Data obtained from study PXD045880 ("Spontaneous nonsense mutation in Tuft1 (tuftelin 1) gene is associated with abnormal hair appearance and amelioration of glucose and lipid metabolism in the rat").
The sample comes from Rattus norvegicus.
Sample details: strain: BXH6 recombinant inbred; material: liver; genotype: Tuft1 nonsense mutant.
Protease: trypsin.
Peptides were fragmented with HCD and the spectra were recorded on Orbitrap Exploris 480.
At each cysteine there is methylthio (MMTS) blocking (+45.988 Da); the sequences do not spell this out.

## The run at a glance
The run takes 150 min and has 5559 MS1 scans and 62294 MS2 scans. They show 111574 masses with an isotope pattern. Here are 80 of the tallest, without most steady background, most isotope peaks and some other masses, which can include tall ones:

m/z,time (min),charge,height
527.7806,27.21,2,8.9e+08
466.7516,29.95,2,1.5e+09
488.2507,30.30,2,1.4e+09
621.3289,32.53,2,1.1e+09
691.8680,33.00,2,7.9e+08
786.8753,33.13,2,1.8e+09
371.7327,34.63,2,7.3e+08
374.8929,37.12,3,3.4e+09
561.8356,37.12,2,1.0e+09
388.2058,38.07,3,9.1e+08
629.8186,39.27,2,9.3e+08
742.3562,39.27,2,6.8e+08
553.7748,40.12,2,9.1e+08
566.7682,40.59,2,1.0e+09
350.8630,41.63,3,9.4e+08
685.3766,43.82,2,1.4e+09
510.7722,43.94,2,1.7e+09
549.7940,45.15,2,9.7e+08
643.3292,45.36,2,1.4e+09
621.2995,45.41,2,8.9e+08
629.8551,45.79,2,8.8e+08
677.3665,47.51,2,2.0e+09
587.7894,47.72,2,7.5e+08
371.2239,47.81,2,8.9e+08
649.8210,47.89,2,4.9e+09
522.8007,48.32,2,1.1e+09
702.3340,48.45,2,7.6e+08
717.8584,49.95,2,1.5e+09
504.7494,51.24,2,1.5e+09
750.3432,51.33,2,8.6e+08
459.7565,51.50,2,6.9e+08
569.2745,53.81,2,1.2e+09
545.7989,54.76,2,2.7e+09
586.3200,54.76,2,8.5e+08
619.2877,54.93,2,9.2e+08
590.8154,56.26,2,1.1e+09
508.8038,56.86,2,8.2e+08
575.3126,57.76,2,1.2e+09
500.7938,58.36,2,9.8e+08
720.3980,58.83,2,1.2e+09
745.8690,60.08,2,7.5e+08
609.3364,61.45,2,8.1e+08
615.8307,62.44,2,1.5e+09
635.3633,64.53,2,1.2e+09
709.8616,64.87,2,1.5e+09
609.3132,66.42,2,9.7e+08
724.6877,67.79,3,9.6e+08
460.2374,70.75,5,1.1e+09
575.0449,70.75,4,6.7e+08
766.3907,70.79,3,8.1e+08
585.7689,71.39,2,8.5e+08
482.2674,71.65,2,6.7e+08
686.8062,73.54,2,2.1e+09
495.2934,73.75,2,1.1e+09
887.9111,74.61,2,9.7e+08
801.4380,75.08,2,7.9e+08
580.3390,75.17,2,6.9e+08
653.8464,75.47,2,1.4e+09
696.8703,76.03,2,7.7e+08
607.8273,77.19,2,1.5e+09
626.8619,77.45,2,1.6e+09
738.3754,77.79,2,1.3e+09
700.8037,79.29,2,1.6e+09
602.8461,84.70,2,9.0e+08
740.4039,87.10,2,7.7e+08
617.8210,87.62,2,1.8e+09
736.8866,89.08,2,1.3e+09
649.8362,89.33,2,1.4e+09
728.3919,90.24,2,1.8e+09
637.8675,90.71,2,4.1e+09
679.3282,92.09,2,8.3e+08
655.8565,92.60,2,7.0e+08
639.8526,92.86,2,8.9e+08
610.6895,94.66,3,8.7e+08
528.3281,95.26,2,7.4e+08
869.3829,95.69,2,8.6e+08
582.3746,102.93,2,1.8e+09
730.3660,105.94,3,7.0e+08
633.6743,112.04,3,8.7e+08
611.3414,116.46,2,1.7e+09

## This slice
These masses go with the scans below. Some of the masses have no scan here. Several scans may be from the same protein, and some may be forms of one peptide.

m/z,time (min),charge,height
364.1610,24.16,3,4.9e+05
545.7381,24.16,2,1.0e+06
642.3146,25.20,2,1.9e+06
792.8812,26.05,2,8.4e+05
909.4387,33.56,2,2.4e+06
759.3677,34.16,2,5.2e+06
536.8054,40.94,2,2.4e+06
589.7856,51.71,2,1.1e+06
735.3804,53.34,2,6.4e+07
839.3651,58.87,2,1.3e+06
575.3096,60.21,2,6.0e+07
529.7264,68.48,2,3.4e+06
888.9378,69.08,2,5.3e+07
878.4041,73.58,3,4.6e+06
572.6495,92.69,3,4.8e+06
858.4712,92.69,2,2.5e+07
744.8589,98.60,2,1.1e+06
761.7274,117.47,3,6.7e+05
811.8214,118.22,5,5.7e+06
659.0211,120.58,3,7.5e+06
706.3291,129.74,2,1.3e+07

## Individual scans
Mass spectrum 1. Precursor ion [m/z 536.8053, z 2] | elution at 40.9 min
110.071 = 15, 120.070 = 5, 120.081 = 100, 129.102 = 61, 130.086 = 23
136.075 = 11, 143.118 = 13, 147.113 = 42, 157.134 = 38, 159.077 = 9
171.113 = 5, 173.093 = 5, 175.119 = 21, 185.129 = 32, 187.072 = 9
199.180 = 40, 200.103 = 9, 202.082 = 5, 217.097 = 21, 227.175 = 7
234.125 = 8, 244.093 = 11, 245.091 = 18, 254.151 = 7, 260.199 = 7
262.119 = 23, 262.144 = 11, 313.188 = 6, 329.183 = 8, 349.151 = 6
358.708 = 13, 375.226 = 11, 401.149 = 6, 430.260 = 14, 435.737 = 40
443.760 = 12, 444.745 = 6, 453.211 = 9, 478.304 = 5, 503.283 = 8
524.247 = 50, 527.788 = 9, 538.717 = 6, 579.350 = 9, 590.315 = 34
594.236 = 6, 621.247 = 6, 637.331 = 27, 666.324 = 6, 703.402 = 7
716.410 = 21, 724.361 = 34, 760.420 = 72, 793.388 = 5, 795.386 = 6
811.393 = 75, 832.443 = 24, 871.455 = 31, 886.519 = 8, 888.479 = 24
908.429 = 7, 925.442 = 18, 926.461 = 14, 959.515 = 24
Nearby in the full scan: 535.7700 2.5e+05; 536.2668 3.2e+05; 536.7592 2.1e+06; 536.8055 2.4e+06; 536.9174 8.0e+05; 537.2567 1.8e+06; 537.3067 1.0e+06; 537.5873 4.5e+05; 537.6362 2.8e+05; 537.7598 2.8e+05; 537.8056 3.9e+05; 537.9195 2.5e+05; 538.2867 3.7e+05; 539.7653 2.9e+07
Fragment ions:
147.113,y1 +K
262.144,y2 +D
375.226,y3 +L
503.283,y4 +Q
590.315,y5 +S
703.402,y6 +I
760.420,y7 +G
888.479,y8 +Q
444.745,y8²⁺
959.515,y9 +A
185.129,b2 +LA
313.188,b3 +Q
129.102,y1-H2O
130.086,y1-NH3
871.455,y8-NH3
435.737,y8-H2O²⁺
157.134,a2
329.183,int ISQ
Candidates, best first:
- LAQGISQLDK | 0.99
From: Conserved oligomeric Golgi complex subunit 5 (Cog5, A0A8I6G993)
Likely co-fragmented peptide: FNSSIAYDR (2+), giving y1 175.119, b2 262.119, b3 349.151, y3 453.211, y4 524.247, y5 637.331, y6 724.361, y7 811.393, y8 925.442

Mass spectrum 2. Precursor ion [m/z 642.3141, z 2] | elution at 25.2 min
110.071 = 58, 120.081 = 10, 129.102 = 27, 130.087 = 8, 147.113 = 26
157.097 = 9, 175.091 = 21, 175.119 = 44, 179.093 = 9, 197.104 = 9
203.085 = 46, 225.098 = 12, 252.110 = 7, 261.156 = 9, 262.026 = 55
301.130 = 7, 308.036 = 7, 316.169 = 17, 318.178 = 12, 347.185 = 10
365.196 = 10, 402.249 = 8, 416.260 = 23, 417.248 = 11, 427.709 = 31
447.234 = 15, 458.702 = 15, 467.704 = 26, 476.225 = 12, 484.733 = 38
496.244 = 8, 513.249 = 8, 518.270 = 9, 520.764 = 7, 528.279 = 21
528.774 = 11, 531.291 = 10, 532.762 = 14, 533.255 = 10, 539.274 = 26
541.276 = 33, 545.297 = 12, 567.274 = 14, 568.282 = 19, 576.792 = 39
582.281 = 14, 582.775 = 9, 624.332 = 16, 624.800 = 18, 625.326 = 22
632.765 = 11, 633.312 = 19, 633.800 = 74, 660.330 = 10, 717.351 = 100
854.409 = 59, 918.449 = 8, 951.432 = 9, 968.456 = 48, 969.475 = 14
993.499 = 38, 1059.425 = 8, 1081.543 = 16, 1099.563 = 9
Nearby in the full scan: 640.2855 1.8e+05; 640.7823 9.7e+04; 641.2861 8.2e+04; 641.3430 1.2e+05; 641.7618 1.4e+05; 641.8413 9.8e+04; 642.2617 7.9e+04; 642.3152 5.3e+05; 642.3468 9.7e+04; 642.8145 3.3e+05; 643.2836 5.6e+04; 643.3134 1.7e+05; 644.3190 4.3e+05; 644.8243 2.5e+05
Fragment ions:
175.119,y1 +R
402.249,y3 +QV
531.291,y4 +E
660.330,y5 +E
717.351,y6 +G
854.409,y7 +H
427.709,y7²⁺
968.456,y8 +N
484.733,y8²⁺
1081.543,y9 +L
541.276,y9²⁺
576.792,y10²⁺ +A
203.085,b2 +MA
316.169,b3 +L
567.274,b5 +NH
951.432,y8-NH3
476.225,y8-NH3²⁺
532.762,y9-NH3²⁺
568.282,y10-NH3²⁺
175.091,a2
539.274,a5
633.312,prec-H2O²⁺
633.800,prec-NH3²⁺
252.110,int NH
365.196,int LNH
110.071,imm(H)
Candidates, best first:
- MALNHGEEQVR | 0.99
From: Phosphoglycerate mutase (Bpgm, Q7TP58)

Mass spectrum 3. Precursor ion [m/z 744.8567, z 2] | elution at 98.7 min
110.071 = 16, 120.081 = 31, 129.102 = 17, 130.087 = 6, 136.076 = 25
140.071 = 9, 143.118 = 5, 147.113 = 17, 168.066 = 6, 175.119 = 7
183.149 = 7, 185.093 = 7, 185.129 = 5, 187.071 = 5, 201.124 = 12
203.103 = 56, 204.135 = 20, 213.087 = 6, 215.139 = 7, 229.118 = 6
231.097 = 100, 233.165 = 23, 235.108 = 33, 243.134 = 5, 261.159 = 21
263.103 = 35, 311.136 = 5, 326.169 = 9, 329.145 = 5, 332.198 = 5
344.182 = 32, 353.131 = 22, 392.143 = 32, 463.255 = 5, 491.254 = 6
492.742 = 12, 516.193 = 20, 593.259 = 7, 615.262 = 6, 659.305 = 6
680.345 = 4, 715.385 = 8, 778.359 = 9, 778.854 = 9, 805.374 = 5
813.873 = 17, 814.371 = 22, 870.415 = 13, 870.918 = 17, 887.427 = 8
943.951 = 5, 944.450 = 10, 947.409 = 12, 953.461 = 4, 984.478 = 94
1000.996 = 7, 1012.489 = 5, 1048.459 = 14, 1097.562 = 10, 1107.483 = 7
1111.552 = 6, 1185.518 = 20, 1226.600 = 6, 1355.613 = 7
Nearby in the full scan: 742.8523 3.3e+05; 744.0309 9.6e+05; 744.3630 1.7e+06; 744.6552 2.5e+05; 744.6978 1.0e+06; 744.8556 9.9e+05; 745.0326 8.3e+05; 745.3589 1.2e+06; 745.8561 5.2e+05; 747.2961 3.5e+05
Fragment ions:
175.119,y1 +R
715.385,y5
887.427,y7 +GD
984.478,y8 +P
492.742,y8²⁺
1097.562,y9 +L
1226.600,y10 +E
263.103,b2 +DF
392.143,b3 +E
659.305,b6 +LPG
235.108,a2
120.081,imm(F)
136.076,imm(Y)
Candidates, best first:
- DFELPGDTLYYR | 0.99
From: Zinc finger ZZ-type and EF-hand domain containing 1 (Zzef1, D3ZG78)

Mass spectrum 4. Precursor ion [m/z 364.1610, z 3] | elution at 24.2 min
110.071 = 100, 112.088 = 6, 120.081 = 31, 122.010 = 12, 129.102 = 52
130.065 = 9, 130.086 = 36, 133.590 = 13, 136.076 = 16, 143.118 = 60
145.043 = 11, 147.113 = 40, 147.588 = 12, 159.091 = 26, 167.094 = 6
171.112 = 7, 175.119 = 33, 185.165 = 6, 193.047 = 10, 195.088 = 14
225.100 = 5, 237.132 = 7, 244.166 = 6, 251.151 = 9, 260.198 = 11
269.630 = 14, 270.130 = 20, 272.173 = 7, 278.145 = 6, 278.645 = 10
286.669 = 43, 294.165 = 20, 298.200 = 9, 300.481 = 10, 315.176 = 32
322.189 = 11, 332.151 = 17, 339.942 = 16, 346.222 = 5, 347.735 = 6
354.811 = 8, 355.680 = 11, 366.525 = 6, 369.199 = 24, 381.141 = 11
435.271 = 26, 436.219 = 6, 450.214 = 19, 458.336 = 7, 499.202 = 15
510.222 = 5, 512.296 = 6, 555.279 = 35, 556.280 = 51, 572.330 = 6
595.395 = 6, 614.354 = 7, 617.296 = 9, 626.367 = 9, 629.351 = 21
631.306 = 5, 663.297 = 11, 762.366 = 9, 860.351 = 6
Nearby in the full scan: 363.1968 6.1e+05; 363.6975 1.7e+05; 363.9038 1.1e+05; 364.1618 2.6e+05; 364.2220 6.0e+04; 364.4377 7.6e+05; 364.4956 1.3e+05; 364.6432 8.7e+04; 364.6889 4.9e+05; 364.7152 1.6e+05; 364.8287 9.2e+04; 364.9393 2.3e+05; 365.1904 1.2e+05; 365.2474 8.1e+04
Fragment ions:
147.113,y1 +K
626.367,y6
510.222,y9²⁺ +CDE
129.102,y1-H2O
130.086,y1-NH3
369.199,y7-H2O²⁺
193.047,a2
110.071,imm(H)
Candidates, best first:
- ACDEGHITAK | 0.90
From: Isovaleryl-CoA dehydrogenase, mitochondrial (Ivd, P12007)

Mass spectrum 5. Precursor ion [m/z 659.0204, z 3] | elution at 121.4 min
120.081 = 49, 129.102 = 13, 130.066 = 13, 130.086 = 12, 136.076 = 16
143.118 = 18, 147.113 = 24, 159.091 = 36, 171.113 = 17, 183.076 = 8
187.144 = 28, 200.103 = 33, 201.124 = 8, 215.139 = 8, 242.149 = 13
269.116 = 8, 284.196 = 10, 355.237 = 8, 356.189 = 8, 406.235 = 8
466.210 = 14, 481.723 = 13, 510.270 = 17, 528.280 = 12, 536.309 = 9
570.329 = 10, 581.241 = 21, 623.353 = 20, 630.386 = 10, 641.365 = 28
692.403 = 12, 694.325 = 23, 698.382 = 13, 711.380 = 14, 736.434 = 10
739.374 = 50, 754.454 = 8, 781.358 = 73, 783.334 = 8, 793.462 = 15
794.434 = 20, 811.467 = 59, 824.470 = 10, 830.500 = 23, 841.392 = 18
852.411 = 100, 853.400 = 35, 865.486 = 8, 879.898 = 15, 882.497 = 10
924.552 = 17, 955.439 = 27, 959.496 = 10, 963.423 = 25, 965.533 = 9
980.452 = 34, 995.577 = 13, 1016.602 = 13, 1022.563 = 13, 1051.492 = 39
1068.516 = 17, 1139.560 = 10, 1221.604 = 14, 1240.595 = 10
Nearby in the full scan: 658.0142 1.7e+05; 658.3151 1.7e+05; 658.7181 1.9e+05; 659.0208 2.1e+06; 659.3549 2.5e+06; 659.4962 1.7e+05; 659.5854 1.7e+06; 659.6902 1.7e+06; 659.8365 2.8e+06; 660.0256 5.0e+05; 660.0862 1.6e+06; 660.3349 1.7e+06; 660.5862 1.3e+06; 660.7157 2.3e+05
Fragment ions:
147.113,y1 +K
466.210,y4 +CAV
581.241,y5 +D
694.325,y6 +L
781.358,y7 +S
980.452,y9 +QA
1051.492,y10 +A
1221.604,y12 +GI
171.113,b2 +IG
284.196,b3 +I
355.237,b4 +A
570.329,b6 +SQ
641.365,b7 +A
754.454,b8 +L
811.467,b9 +G
924.552,b10 +I
995.577,b11 +A
129.102,y1-H2O
130.086,y1-NH3
963.423,y9-NH3
481.723,y9-H2O²⁺
623.353,b7-H2O
736.434,b8-H2O
793.462,b9-H2O
794.434,b9-NH3
143.118,a2
200.103,int QA
201.124,int SL
242.149,int GIA
Candidates, best first:
- IGIASQALGIAQASLDCAVK | 0.99
From: Short-chain specific acyl-CoA dehydrogenase, mitochondrial (Acads, P15651)

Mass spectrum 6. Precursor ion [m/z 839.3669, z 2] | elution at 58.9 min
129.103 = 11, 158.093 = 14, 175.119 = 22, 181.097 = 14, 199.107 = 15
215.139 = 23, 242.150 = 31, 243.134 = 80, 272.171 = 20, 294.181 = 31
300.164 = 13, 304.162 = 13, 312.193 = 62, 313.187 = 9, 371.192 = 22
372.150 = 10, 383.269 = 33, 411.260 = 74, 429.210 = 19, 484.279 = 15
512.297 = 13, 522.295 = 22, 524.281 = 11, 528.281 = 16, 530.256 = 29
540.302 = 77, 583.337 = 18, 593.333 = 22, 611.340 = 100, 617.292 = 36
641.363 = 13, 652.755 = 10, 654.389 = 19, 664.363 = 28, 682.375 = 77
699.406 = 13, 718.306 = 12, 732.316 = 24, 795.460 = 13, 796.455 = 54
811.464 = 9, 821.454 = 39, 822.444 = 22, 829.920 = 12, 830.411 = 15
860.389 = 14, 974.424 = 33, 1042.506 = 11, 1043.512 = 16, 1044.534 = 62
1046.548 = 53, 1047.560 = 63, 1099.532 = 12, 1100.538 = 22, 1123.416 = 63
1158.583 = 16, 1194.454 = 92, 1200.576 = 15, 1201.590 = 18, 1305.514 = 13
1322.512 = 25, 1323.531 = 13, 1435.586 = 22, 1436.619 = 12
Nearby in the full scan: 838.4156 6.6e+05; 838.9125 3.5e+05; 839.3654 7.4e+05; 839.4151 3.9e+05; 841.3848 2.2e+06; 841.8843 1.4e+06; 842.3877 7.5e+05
Fragment ions:
175.119,y1 +R
304.162,y2 +E
530.256,y4 +PE
617.292,y5 +S
732.316,y6 +D
860.389,y7 +Q
974.424,y8 +N
1123.416,y9 +C
1194.454,y10 +A
1322.512,y11 +Q
1435.586,y12 +L
718.306,y12²⁺
243.134,b2 +IE
484.279,b4 +LQ
158.093,y1-NH3
652.755,y11-H2O²⁺
215.139,a2
313.187,int LQA
371.192,int ELQ
Candidates, best first:
- IELQACNQDSPEER | 0.99
From: Insulin receptor (Insr, P15127)

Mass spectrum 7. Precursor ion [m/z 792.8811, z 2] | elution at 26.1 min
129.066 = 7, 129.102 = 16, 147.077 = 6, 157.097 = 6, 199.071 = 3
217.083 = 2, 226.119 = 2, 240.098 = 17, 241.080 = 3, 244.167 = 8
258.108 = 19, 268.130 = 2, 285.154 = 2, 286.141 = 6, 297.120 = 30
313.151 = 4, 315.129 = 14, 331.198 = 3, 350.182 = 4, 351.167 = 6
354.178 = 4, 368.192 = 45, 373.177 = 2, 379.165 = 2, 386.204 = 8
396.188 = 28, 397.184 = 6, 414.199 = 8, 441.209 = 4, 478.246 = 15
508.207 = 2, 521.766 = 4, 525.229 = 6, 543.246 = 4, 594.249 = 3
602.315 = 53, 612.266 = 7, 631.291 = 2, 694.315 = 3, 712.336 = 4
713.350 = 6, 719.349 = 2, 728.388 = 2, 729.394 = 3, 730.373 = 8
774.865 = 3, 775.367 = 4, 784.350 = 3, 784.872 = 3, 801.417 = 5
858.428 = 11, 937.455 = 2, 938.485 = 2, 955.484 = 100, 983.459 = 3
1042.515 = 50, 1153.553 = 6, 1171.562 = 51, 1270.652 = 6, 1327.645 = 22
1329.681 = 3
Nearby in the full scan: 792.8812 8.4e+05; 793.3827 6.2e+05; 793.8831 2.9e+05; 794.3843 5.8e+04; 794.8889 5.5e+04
Fragment ions:
244.167,y2 +PK
331.198,y3 +S
602.315,y6 +PSS
730.373,y7 +Q
801.417,y8 +A
858.428,y9 +G
955.484,y10 +P
478.246,y10²⁺
1042.515,y11 +S
521.766,y11²⁺
1171.562,y12 +E
1270.652,y13 +V
1327.645,y14 +G
258.108,b2 +EQ
315.129,b3 +G
414.199,b4 +V
543.246,b5 +E
784.350,b8 +SPG
983.459,b10 +AQ
129.102,y1-H2O
713.350,y7-NH3
1153.553,y12-H2O
719.349,y15-H2O²⁺
240.098,b2-H2O
241.080,b2-NH3
297.120,b3-H2O
396.188,b4-H2O
525.229,b5-H2O
612.266,b6-H2O
386.204,a4
129.066,int GA
157.097,int GV
199.071,int ES-H2O
217.083,int ES
226.119,int QP
268.130,int GVE-H2O
285.154,int QGV
286.141,int GVE
313.151,int QPS
354.178,int PGAQ
Candidates, best first:
- EQGVESPGAQPSSSPK | 0.99
From: Taxilin alpha (Txlna, B2GV14)

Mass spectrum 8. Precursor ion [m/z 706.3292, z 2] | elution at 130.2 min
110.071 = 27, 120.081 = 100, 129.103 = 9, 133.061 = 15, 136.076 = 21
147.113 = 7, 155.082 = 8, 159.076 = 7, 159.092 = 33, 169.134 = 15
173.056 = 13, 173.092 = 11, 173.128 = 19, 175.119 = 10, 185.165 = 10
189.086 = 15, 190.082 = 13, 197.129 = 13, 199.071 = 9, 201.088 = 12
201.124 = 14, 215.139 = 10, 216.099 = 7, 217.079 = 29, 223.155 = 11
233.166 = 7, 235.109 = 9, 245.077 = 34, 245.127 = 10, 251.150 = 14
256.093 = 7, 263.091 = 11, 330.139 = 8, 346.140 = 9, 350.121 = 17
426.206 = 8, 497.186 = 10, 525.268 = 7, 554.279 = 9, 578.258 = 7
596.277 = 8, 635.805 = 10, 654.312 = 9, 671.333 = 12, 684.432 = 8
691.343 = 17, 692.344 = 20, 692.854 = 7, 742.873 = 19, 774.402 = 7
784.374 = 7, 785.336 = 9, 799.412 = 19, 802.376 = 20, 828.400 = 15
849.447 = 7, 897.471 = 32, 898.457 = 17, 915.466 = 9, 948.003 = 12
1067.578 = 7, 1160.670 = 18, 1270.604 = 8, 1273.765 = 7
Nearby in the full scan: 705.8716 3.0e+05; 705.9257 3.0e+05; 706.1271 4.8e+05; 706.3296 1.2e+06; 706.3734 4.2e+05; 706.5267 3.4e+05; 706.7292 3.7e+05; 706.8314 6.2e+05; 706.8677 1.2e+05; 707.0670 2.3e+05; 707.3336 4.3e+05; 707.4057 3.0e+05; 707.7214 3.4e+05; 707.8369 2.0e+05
Fragment ions:
263.091,y2 +ED
350.121,y3 +S
497.186,y4 +F
216.099,b2 +QS
330.139,b3 +N
671.333,b6 +LVE
802.376,b7 +M
915.466,b8 +I
245.077,y2-H2O
199.071,b2-NH3
426.206,b4-NH3
525.268,b5-NH3
654.312,b6-NH3
784.374,b7-H2O
785.336,b7-NH3
120.081,imm(F)
Candidates, best first:
- QSNLVEMIFSED | 0.99
From: Thioredoxin domain-containing protein 17 (Txndc17, B0K010)

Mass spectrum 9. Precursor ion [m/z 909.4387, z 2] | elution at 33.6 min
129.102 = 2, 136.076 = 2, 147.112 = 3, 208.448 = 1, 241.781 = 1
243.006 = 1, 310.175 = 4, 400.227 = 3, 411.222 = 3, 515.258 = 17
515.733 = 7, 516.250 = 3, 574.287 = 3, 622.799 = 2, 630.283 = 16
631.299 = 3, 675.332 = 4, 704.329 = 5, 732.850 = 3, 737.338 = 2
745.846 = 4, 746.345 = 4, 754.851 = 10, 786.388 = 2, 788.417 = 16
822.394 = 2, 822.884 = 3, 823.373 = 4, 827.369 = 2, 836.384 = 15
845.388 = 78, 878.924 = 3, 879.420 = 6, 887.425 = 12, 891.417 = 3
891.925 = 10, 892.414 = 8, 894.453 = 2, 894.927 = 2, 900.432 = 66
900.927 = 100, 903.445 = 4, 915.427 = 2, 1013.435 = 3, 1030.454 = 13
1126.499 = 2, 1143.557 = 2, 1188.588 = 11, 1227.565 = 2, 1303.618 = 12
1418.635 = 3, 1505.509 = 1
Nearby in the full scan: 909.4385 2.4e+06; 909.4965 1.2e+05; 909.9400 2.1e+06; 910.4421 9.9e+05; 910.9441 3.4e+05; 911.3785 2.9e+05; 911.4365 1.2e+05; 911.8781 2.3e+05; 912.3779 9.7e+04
Fragment ions:
147.112,y1 +K
310.175,y2 +Y
411.222,y3 +T
574.287,y4 +Y
675.332,y5 +T
788.417,y6 +I
903.445,y7 +D
1188.588,y9 +RE
1303.618,y10 +D
1418.635,y11 +D
400.227,b4
515.258,b5 +D
630.283,b6 +D
786.388,b7 +R
915.427,b8 +E
1030.454,b9 +D
515.733,b9²⁺
622.799,b11²⁺ +IT
704.329,b12²⁺ +Y
754.851,b13²⁺ +T
836.384,b14²⁺ +Y
129.102,y1-H2O
1013.435,b9-NH3
1126.499,b10-NH3
1227.565,b11-NH3
745.846,b13-H2O²⁺
746.345,b13-NH3²⁺
827.369,b14-H2O²⁺
900.432,prec-H2O²⁺
900.927,prec-NH3²⁺
136.076,imm(Y)
Candidates, best first:
- SVGRDDREDITYTYK | 0.99
From: Protein-glutamine gamma-glutamyltransferase 2 (Tgm2, Q9WVJ6)

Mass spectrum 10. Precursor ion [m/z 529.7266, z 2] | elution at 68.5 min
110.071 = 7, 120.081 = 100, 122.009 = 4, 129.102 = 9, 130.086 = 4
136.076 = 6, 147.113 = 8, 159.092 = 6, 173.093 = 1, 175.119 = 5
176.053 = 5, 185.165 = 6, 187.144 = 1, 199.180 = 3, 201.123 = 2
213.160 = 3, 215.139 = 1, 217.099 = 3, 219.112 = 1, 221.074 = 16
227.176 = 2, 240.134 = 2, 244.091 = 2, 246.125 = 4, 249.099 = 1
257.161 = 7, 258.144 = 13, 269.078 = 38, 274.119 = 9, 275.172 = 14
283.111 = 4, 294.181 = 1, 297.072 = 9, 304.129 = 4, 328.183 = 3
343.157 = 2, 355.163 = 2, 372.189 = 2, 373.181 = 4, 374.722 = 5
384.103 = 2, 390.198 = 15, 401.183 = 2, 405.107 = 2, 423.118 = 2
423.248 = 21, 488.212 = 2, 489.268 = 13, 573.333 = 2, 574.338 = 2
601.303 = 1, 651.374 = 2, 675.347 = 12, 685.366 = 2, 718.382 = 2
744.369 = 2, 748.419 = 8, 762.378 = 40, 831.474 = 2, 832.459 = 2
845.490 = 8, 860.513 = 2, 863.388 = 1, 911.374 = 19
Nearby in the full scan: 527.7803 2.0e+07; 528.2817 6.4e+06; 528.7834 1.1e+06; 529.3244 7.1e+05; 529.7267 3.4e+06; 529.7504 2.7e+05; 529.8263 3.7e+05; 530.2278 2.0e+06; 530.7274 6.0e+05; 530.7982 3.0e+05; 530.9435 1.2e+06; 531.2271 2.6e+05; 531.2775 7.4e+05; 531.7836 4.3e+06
Fragment ions:
147.113,y1 +K
275.172,y2 +Q
390.198,y3 +D
489.268,y4 +V
675.347,y5 +W
762.378,y6 +S
911.374,y7 +C
297.072,b2 +FC
384.103,b3 +S
129.102,y1-H2O
130.086,y1-NH3
257.161,y2-H2O
258.144,y2-NH3
372.189,y3-H2O
744.369,y6-H2O
373.181,y6-NH3²⁺
269.078,a2
244.091,int DQ
246.125,int SW-CO
274.119,int SW
401.183,int WVD
405.107,int CSW-H2O
423.118,int CSW
488.212,int SWVD
120.081,imm(F)
159.092,imm(W)
Candidates, best first:
- FCSWVDQK | 0.99
From: Phosphoglycerate mutase (Bpgm, Q7TP58)

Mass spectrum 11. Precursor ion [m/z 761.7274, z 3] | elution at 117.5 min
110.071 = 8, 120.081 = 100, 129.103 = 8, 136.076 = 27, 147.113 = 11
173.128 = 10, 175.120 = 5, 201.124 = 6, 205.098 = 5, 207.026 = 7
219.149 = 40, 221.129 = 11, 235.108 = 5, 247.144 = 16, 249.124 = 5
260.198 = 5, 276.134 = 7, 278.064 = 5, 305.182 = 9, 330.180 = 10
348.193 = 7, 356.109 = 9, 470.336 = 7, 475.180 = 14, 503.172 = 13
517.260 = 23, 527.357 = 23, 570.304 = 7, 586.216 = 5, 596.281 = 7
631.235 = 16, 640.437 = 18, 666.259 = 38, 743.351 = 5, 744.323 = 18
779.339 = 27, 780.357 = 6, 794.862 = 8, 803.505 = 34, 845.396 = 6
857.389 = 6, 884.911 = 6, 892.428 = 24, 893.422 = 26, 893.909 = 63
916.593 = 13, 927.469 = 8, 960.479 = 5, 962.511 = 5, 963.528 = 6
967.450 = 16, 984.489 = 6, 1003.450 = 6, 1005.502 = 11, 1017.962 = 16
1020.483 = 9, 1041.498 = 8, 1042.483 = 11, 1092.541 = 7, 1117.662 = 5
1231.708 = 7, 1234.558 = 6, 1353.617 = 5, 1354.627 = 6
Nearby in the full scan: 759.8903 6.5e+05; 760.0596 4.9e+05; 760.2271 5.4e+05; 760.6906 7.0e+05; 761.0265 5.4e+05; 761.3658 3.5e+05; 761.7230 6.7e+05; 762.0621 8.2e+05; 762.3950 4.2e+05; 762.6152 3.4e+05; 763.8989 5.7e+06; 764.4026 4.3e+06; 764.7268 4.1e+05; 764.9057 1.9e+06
Fragment ions:
147.113,y1 +K
260.198,y2 +L
470.336,y4 +PI
527.357,y5 +G
640.437,y6 +L
803.505,y7 +Y
916.593,y8 +L
1117.662,y10 +NS
1231.708,y11 +N
207.026,b2 +GC
278.064,b3 +A
129.103,y1-H2O
136.076,imm(Y)
Candidates, best first:
- GCASTGVIMSVNNSLYLGPILK | 0.99
From: Short-chain specific acyl-CoA dehydrogenase, mitochondrial (Acads, P15651)

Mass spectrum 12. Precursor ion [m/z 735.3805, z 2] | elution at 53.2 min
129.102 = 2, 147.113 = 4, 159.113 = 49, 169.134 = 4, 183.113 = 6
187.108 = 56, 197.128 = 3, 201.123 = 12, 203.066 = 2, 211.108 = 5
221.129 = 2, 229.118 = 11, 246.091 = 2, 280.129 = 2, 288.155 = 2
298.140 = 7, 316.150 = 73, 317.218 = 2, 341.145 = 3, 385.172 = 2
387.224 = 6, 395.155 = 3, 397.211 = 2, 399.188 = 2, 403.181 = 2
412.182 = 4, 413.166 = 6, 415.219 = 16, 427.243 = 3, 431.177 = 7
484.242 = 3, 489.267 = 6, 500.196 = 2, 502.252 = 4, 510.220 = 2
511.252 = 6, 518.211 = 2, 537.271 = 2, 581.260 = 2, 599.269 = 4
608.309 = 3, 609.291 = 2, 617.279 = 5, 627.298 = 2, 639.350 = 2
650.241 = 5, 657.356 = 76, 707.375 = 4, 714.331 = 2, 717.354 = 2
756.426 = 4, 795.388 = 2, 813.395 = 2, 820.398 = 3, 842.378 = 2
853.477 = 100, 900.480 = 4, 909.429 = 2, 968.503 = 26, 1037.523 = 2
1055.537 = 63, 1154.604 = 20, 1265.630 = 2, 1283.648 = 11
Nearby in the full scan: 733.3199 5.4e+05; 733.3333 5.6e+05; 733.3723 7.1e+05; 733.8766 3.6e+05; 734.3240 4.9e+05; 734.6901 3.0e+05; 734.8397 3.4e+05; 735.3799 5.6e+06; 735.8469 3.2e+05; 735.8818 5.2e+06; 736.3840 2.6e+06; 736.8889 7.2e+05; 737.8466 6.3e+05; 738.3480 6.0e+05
Fragment ions:
147.113,y1 +K
317.218,y3 +AV
489.267,y5 +GD
657.356,y7 +PA
756.426,y8 +V
853.477,y9 +P
427.243,y9²⁺
968.503,y10 +D
1055.537,y11 +S
1154.604,y12 +V
1283.648,y13 +E
187.108,b2 +SV
316.150,b3 +E
415.219,b4 +V
502.252,b5 +S
617.279,b6 +D
714.331,b7 +P
813.395,b8 +V
129.102,y1-H2O
639.350,y7-H2O
1037.523,y11-H2O
1265.630,y13-H2O
298.140,b3-H2O
397.211,b4-H2O
484.242,b5-H2O
599.269,b6-H2O
795.388,b8-H2O
159.113,a2
288.155,a3
387.224,a4
169.134,int PV-CO
197.128,int PV
201.123,int VE-CO
203.066,int SD
211.108,int VE-H2O
229.118,int VE
341.145,int PAGD
399.188,int VSDP
412.182,int PAGDA
431.177,int EVSD
511.252,int PAGDAV
537.271,int PVPAGD
Candidates, best first:
- SVEVSDPVPAGDAVK | 0.99
From: Protein-glutamine gamma-glutamyltransferase 2 (Tgm2, Q9WVJ6)

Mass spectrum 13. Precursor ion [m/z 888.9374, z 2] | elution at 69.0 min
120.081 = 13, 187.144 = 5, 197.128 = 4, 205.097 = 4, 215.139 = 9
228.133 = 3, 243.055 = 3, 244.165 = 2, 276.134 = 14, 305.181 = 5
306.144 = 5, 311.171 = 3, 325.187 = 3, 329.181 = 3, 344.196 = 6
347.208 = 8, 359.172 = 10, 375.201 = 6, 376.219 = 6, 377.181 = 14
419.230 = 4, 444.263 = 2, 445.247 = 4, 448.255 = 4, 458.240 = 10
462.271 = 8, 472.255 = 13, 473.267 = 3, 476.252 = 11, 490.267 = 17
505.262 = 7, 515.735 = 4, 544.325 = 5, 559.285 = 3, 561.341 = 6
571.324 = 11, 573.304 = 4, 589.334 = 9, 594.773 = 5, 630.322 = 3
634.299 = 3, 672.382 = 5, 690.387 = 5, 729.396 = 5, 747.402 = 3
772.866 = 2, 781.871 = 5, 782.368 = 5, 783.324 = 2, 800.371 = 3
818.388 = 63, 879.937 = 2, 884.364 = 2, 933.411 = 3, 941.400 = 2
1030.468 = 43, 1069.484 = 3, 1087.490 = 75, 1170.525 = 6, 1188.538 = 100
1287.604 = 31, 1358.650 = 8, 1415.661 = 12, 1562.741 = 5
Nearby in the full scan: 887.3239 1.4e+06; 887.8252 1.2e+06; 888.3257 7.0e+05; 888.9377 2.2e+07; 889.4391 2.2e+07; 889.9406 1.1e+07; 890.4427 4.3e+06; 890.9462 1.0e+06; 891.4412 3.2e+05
Fragment ions:
305.181,y3 +GTK
376.219,y4 +A
505.262,y5 +E
634.299,y6 +E
818.388,y8 +PS
933.411,y9 +D
1030.468,y10 +P
515.735,y10²⁺
1087.490,y11 +G
1188.538,y12 +T
594.773,y12²⁺
1287.604,y13 +V
1358.650,y14 +A
1415.661,y15 +G
1562.741,y16 +F
781.871,y16²⁺
215.139,b2 +LT
419.230,b4 +FG
490.267,b5 +A
589.334,b6 +V
690.387,b7 +T
747.402,b8 +G
800.371,y8-H2O
1069.484,y11-H2O
1170.525,y12-H2O
772.866,y16-H2O²⁺
197.128,b2-H2O
344.196,b3-H2O
472.255,b5-H2O
571.324,b6-H2O
729.396,b8-H2O
187.144,a2
462.271,a5
561.341,a6
879.937,prec-H2O²⁺
205.097,int FG
228.133,int GAV
276.134,int FGA
306.144,int TFG
329.181,int GAVT
375.201,int FGAV
377.181,int TFGA
120.081,imm(F)
782.368,y16²⁺ iso1
Candidates, best first:
- LTFGAVTGPDPSEEAGTK | 0.99
From: Protein-glutamine gamma-glutamyltransferase 2 (Tgm2, Q9WVJ6)

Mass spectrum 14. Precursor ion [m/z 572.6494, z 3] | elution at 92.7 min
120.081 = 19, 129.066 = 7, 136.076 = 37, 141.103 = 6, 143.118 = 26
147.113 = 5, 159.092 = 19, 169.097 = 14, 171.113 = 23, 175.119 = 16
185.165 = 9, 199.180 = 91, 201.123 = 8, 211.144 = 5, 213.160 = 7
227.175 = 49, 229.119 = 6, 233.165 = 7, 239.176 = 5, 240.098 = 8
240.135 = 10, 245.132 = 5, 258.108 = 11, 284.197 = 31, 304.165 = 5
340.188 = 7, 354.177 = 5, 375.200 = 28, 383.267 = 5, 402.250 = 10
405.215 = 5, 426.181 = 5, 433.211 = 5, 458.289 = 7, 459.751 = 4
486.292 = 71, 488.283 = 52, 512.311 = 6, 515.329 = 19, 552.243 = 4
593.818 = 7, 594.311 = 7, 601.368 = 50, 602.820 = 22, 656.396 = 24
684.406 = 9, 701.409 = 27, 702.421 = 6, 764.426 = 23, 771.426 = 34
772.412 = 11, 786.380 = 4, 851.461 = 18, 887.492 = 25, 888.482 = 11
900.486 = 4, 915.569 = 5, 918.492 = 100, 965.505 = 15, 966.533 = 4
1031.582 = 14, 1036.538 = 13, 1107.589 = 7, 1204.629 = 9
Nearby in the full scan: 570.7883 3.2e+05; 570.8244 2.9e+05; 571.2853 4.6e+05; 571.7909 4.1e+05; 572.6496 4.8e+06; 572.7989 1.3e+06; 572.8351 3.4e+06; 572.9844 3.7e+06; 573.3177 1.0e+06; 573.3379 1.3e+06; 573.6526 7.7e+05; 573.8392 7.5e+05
Fragment ions:
175.119,y1 +R
304.165,y2 +E
375.200,y3 +A
488.283,y4 +L
601.368,y5 +L
764.426,y6 +Y
851.461,y7 +S
965.505,y8 +N
1036.538,y9 +A
1107.589,y10 +A
1204.629,y11 +P
602.820,y11²⁺
171.113,b2 +GL
284.197,b3 +L
383.267,b4 +V
512.311,b5 +E
593.818,y11-H2O²⁺
594.311,y11-NH3²⁺
143.118,a2
240.135,int PAA
354.177,int PAAN
136.076,imm(Y)
Candidates, best first:
- GLLVEPAANSYLLAER | 0.99
From: Protein-glutamine gamma-glutamyltransferase 2 (Tgm2, Q9WVJ6)

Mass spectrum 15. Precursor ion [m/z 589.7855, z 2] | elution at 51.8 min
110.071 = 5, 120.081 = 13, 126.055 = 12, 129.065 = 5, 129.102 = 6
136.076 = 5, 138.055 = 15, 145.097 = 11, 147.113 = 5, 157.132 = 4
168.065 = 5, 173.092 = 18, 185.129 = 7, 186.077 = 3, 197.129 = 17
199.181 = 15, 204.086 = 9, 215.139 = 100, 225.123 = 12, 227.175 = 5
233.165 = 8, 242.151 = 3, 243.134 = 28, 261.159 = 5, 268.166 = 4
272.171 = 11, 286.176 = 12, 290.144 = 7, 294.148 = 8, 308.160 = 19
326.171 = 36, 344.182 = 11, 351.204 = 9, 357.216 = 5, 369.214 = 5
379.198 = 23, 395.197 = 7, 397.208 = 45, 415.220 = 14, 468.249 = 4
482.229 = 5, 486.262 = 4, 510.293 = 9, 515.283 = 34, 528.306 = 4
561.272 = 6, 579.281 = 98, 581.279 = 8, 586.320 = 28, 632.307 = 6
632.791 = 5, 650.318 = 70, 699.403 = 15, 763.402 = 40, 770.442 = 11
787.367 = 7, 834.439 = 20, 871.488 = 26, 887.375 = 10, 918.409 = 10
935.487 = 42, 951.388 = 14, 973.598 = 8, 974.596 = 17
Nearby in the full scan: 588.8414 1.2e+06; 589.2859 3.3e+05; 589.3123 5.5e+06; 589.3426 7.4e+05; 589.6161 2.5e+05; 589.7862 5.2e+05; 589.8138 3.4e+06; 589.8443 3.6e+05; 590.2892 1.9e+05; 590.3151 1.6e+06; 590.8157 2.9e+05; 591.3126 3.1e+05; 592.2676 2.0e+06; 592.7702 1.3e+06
Fragment ions:
787.367,y8
918.409,y9 +M
261.159,b2 +FL
233.165,a2
581.279,prec-NH3²⁺
120.081,imm(F)
Candidates, best first:
- FLMGTNAPDGR | 0.60
From: Inactive C-alpha-formylglycine-generating enzyme 2 (Sumf2, A6J0P7), if the peptide is right
Likely co-fragmented peptide: EITALAPSTM[Oxidation]K (2+), giving y1 147.113, b2 243.134, y2 294.148, b3 344.182, y3 395.197, b4 415.220, y4 482.229, b5 528.306, y5 579.281, y6 650.318, y7 763.402, y8 834.439, y9 935.487

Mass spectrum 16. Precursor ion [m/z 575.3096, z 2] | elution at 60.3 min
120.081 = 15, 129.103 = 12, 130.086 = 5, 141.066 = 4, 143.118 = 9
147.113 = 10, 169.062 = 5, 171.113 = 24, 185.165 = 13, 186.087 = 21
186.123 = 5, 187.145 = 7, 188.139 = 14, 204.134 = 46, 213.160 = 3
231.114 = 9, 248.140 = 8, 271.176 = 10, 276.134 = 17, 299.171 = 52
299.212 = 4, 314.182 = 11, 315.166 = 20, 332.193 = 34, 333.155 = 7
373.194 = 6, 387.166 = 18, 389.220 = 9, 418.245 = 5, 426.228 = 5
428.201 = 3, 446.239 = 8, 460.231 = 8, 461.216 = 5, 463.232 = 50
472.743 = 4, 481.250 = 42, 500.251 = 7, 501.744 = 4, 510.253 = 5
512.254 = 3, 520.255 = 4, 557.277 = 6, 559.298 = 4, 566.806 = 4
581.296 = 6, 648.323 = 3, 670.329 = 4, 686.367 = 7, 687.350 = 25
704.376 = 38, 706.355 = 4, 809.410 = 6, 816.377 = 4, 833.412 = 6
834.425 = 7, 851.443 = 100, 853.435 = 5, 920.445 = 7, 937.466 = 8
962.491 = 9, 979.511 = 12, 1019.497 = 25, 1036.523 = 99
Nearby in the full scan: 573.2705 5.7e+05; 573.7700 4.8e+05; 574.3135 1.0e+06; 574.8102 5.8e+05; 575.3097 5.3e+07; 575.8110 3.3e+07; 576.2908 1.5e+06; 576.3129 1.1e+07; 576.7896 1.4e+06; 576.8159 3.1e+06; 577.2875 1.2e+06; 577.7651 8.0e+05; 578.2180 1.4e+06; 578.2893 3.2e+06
Fragment ions:
147.113,y1 +K
204.134,y2 +G
332.193,y3 +Q
463.232,y4 +M
704.376,y6 +QL
851.443,y7 +F
426.228,y7²⁺
979.511,y8 +Q
1036.523,y9 +G
171.113,b2 +IG
299.171,b3 +Q
446.239,b4 +F
129.103,y1-H2O
130.086,y1-NH3
186.123,y2-H2O
314.182,y3-H2O
315.166,y3-NH3
687.350,y6-NH3
834.425,y7-NH3
1019.497,y9-NH3
510.253,y9-NH3²⁺
557.277,b5-NH3
143.118,a2
271.176,a3
418.245,a4
186.087,int GQ
248.140,int QF-CO
276.134,int QF
333.155,int GQF
389.220,int FQL
461.216,int GQFQ
520.255,int FQLM
120.081,imm(F)
Candidates, best first:
- IGQFQLMQGK | 0.99
From: Isovaleryl-CoA dehydrogenase, mitochondrial (Ivd, P12007)

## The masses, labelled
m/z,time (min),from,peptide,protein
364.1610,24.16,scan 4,ACDEGHITAK,Ivd
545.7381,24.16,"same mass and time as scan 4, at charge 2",ACDEGHITAK,Ivd
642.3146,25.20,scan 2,MALNHGEEQVR,Bpgm
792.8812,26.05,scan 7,EQGVESPGAQPSSSPK,Txlna
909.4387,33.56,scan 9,SVGRDDREDITYTYK,Tgm2
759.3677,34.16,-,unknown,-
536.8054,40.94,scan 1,LAQGISQLDK,Cog5
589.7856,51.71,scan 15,FLMGTNAPDGR (uncertain),"Sumf2, if the peptide is right"
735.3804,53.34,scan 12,SVEVSDPVPAGDAVK,Tgm2
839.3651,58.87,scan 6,IELQACNQDSPEER,Insr
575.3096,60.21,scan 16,IGQFQLMQGK,Ivd
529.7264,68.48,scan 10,FCSWVDQK,Bpgm
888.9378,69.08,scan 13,LTFGAVTGPDPSEEAGTK,Tgm2
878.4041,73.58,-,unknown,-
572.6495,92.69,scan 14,GLLVEPAANSYLLAER,Tgm2
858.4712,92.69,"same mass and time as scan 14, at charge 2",GLLVEPAANSYLLAER,Tgm2
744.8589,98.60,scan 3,DFELPGDTLYYR,Zzef1
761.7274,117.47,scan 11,GCASTGVIMSVNNSLYLGPILK,Acads
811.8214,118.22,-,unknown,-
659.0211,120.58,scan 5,IGIASQALGIAQASLDCAVK,Acads
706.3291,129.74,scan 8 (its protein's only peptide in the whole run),QSNLVEMIFSED,Txndc17 (rests on one peptide)

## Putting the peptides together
- Scans 2 and 10: 2 peptides of Phosphoglycerate mutase (Bpgm, Q7TP58). These scans cover residues 22-29 and 103-113 of its 395 residues.
- Scans 4 and 16: 2 peptides of Isovaleryl-CoA dehydrogenase, mitochondrial (Ivd, P12007). These scans cover residues 317-326 and 347-356 of its 424 residues.
- Scans 5 and 11: 2 peptides of Short-chain specific acyl-CoA dehydrogenase, mitochondrial (Acads, P15651). These scans cover residues 108-129 and 273-292 of its 412 residues.
- Scans 9, 12, 13 and 14: 4 peptides of Protein-glutamine gamma-glutamyltransferase 2 (Tgm2, Q9WVJ6). These scans cover residues 57-74, 430-444, 564-579 and 634-648 of its 686 residues.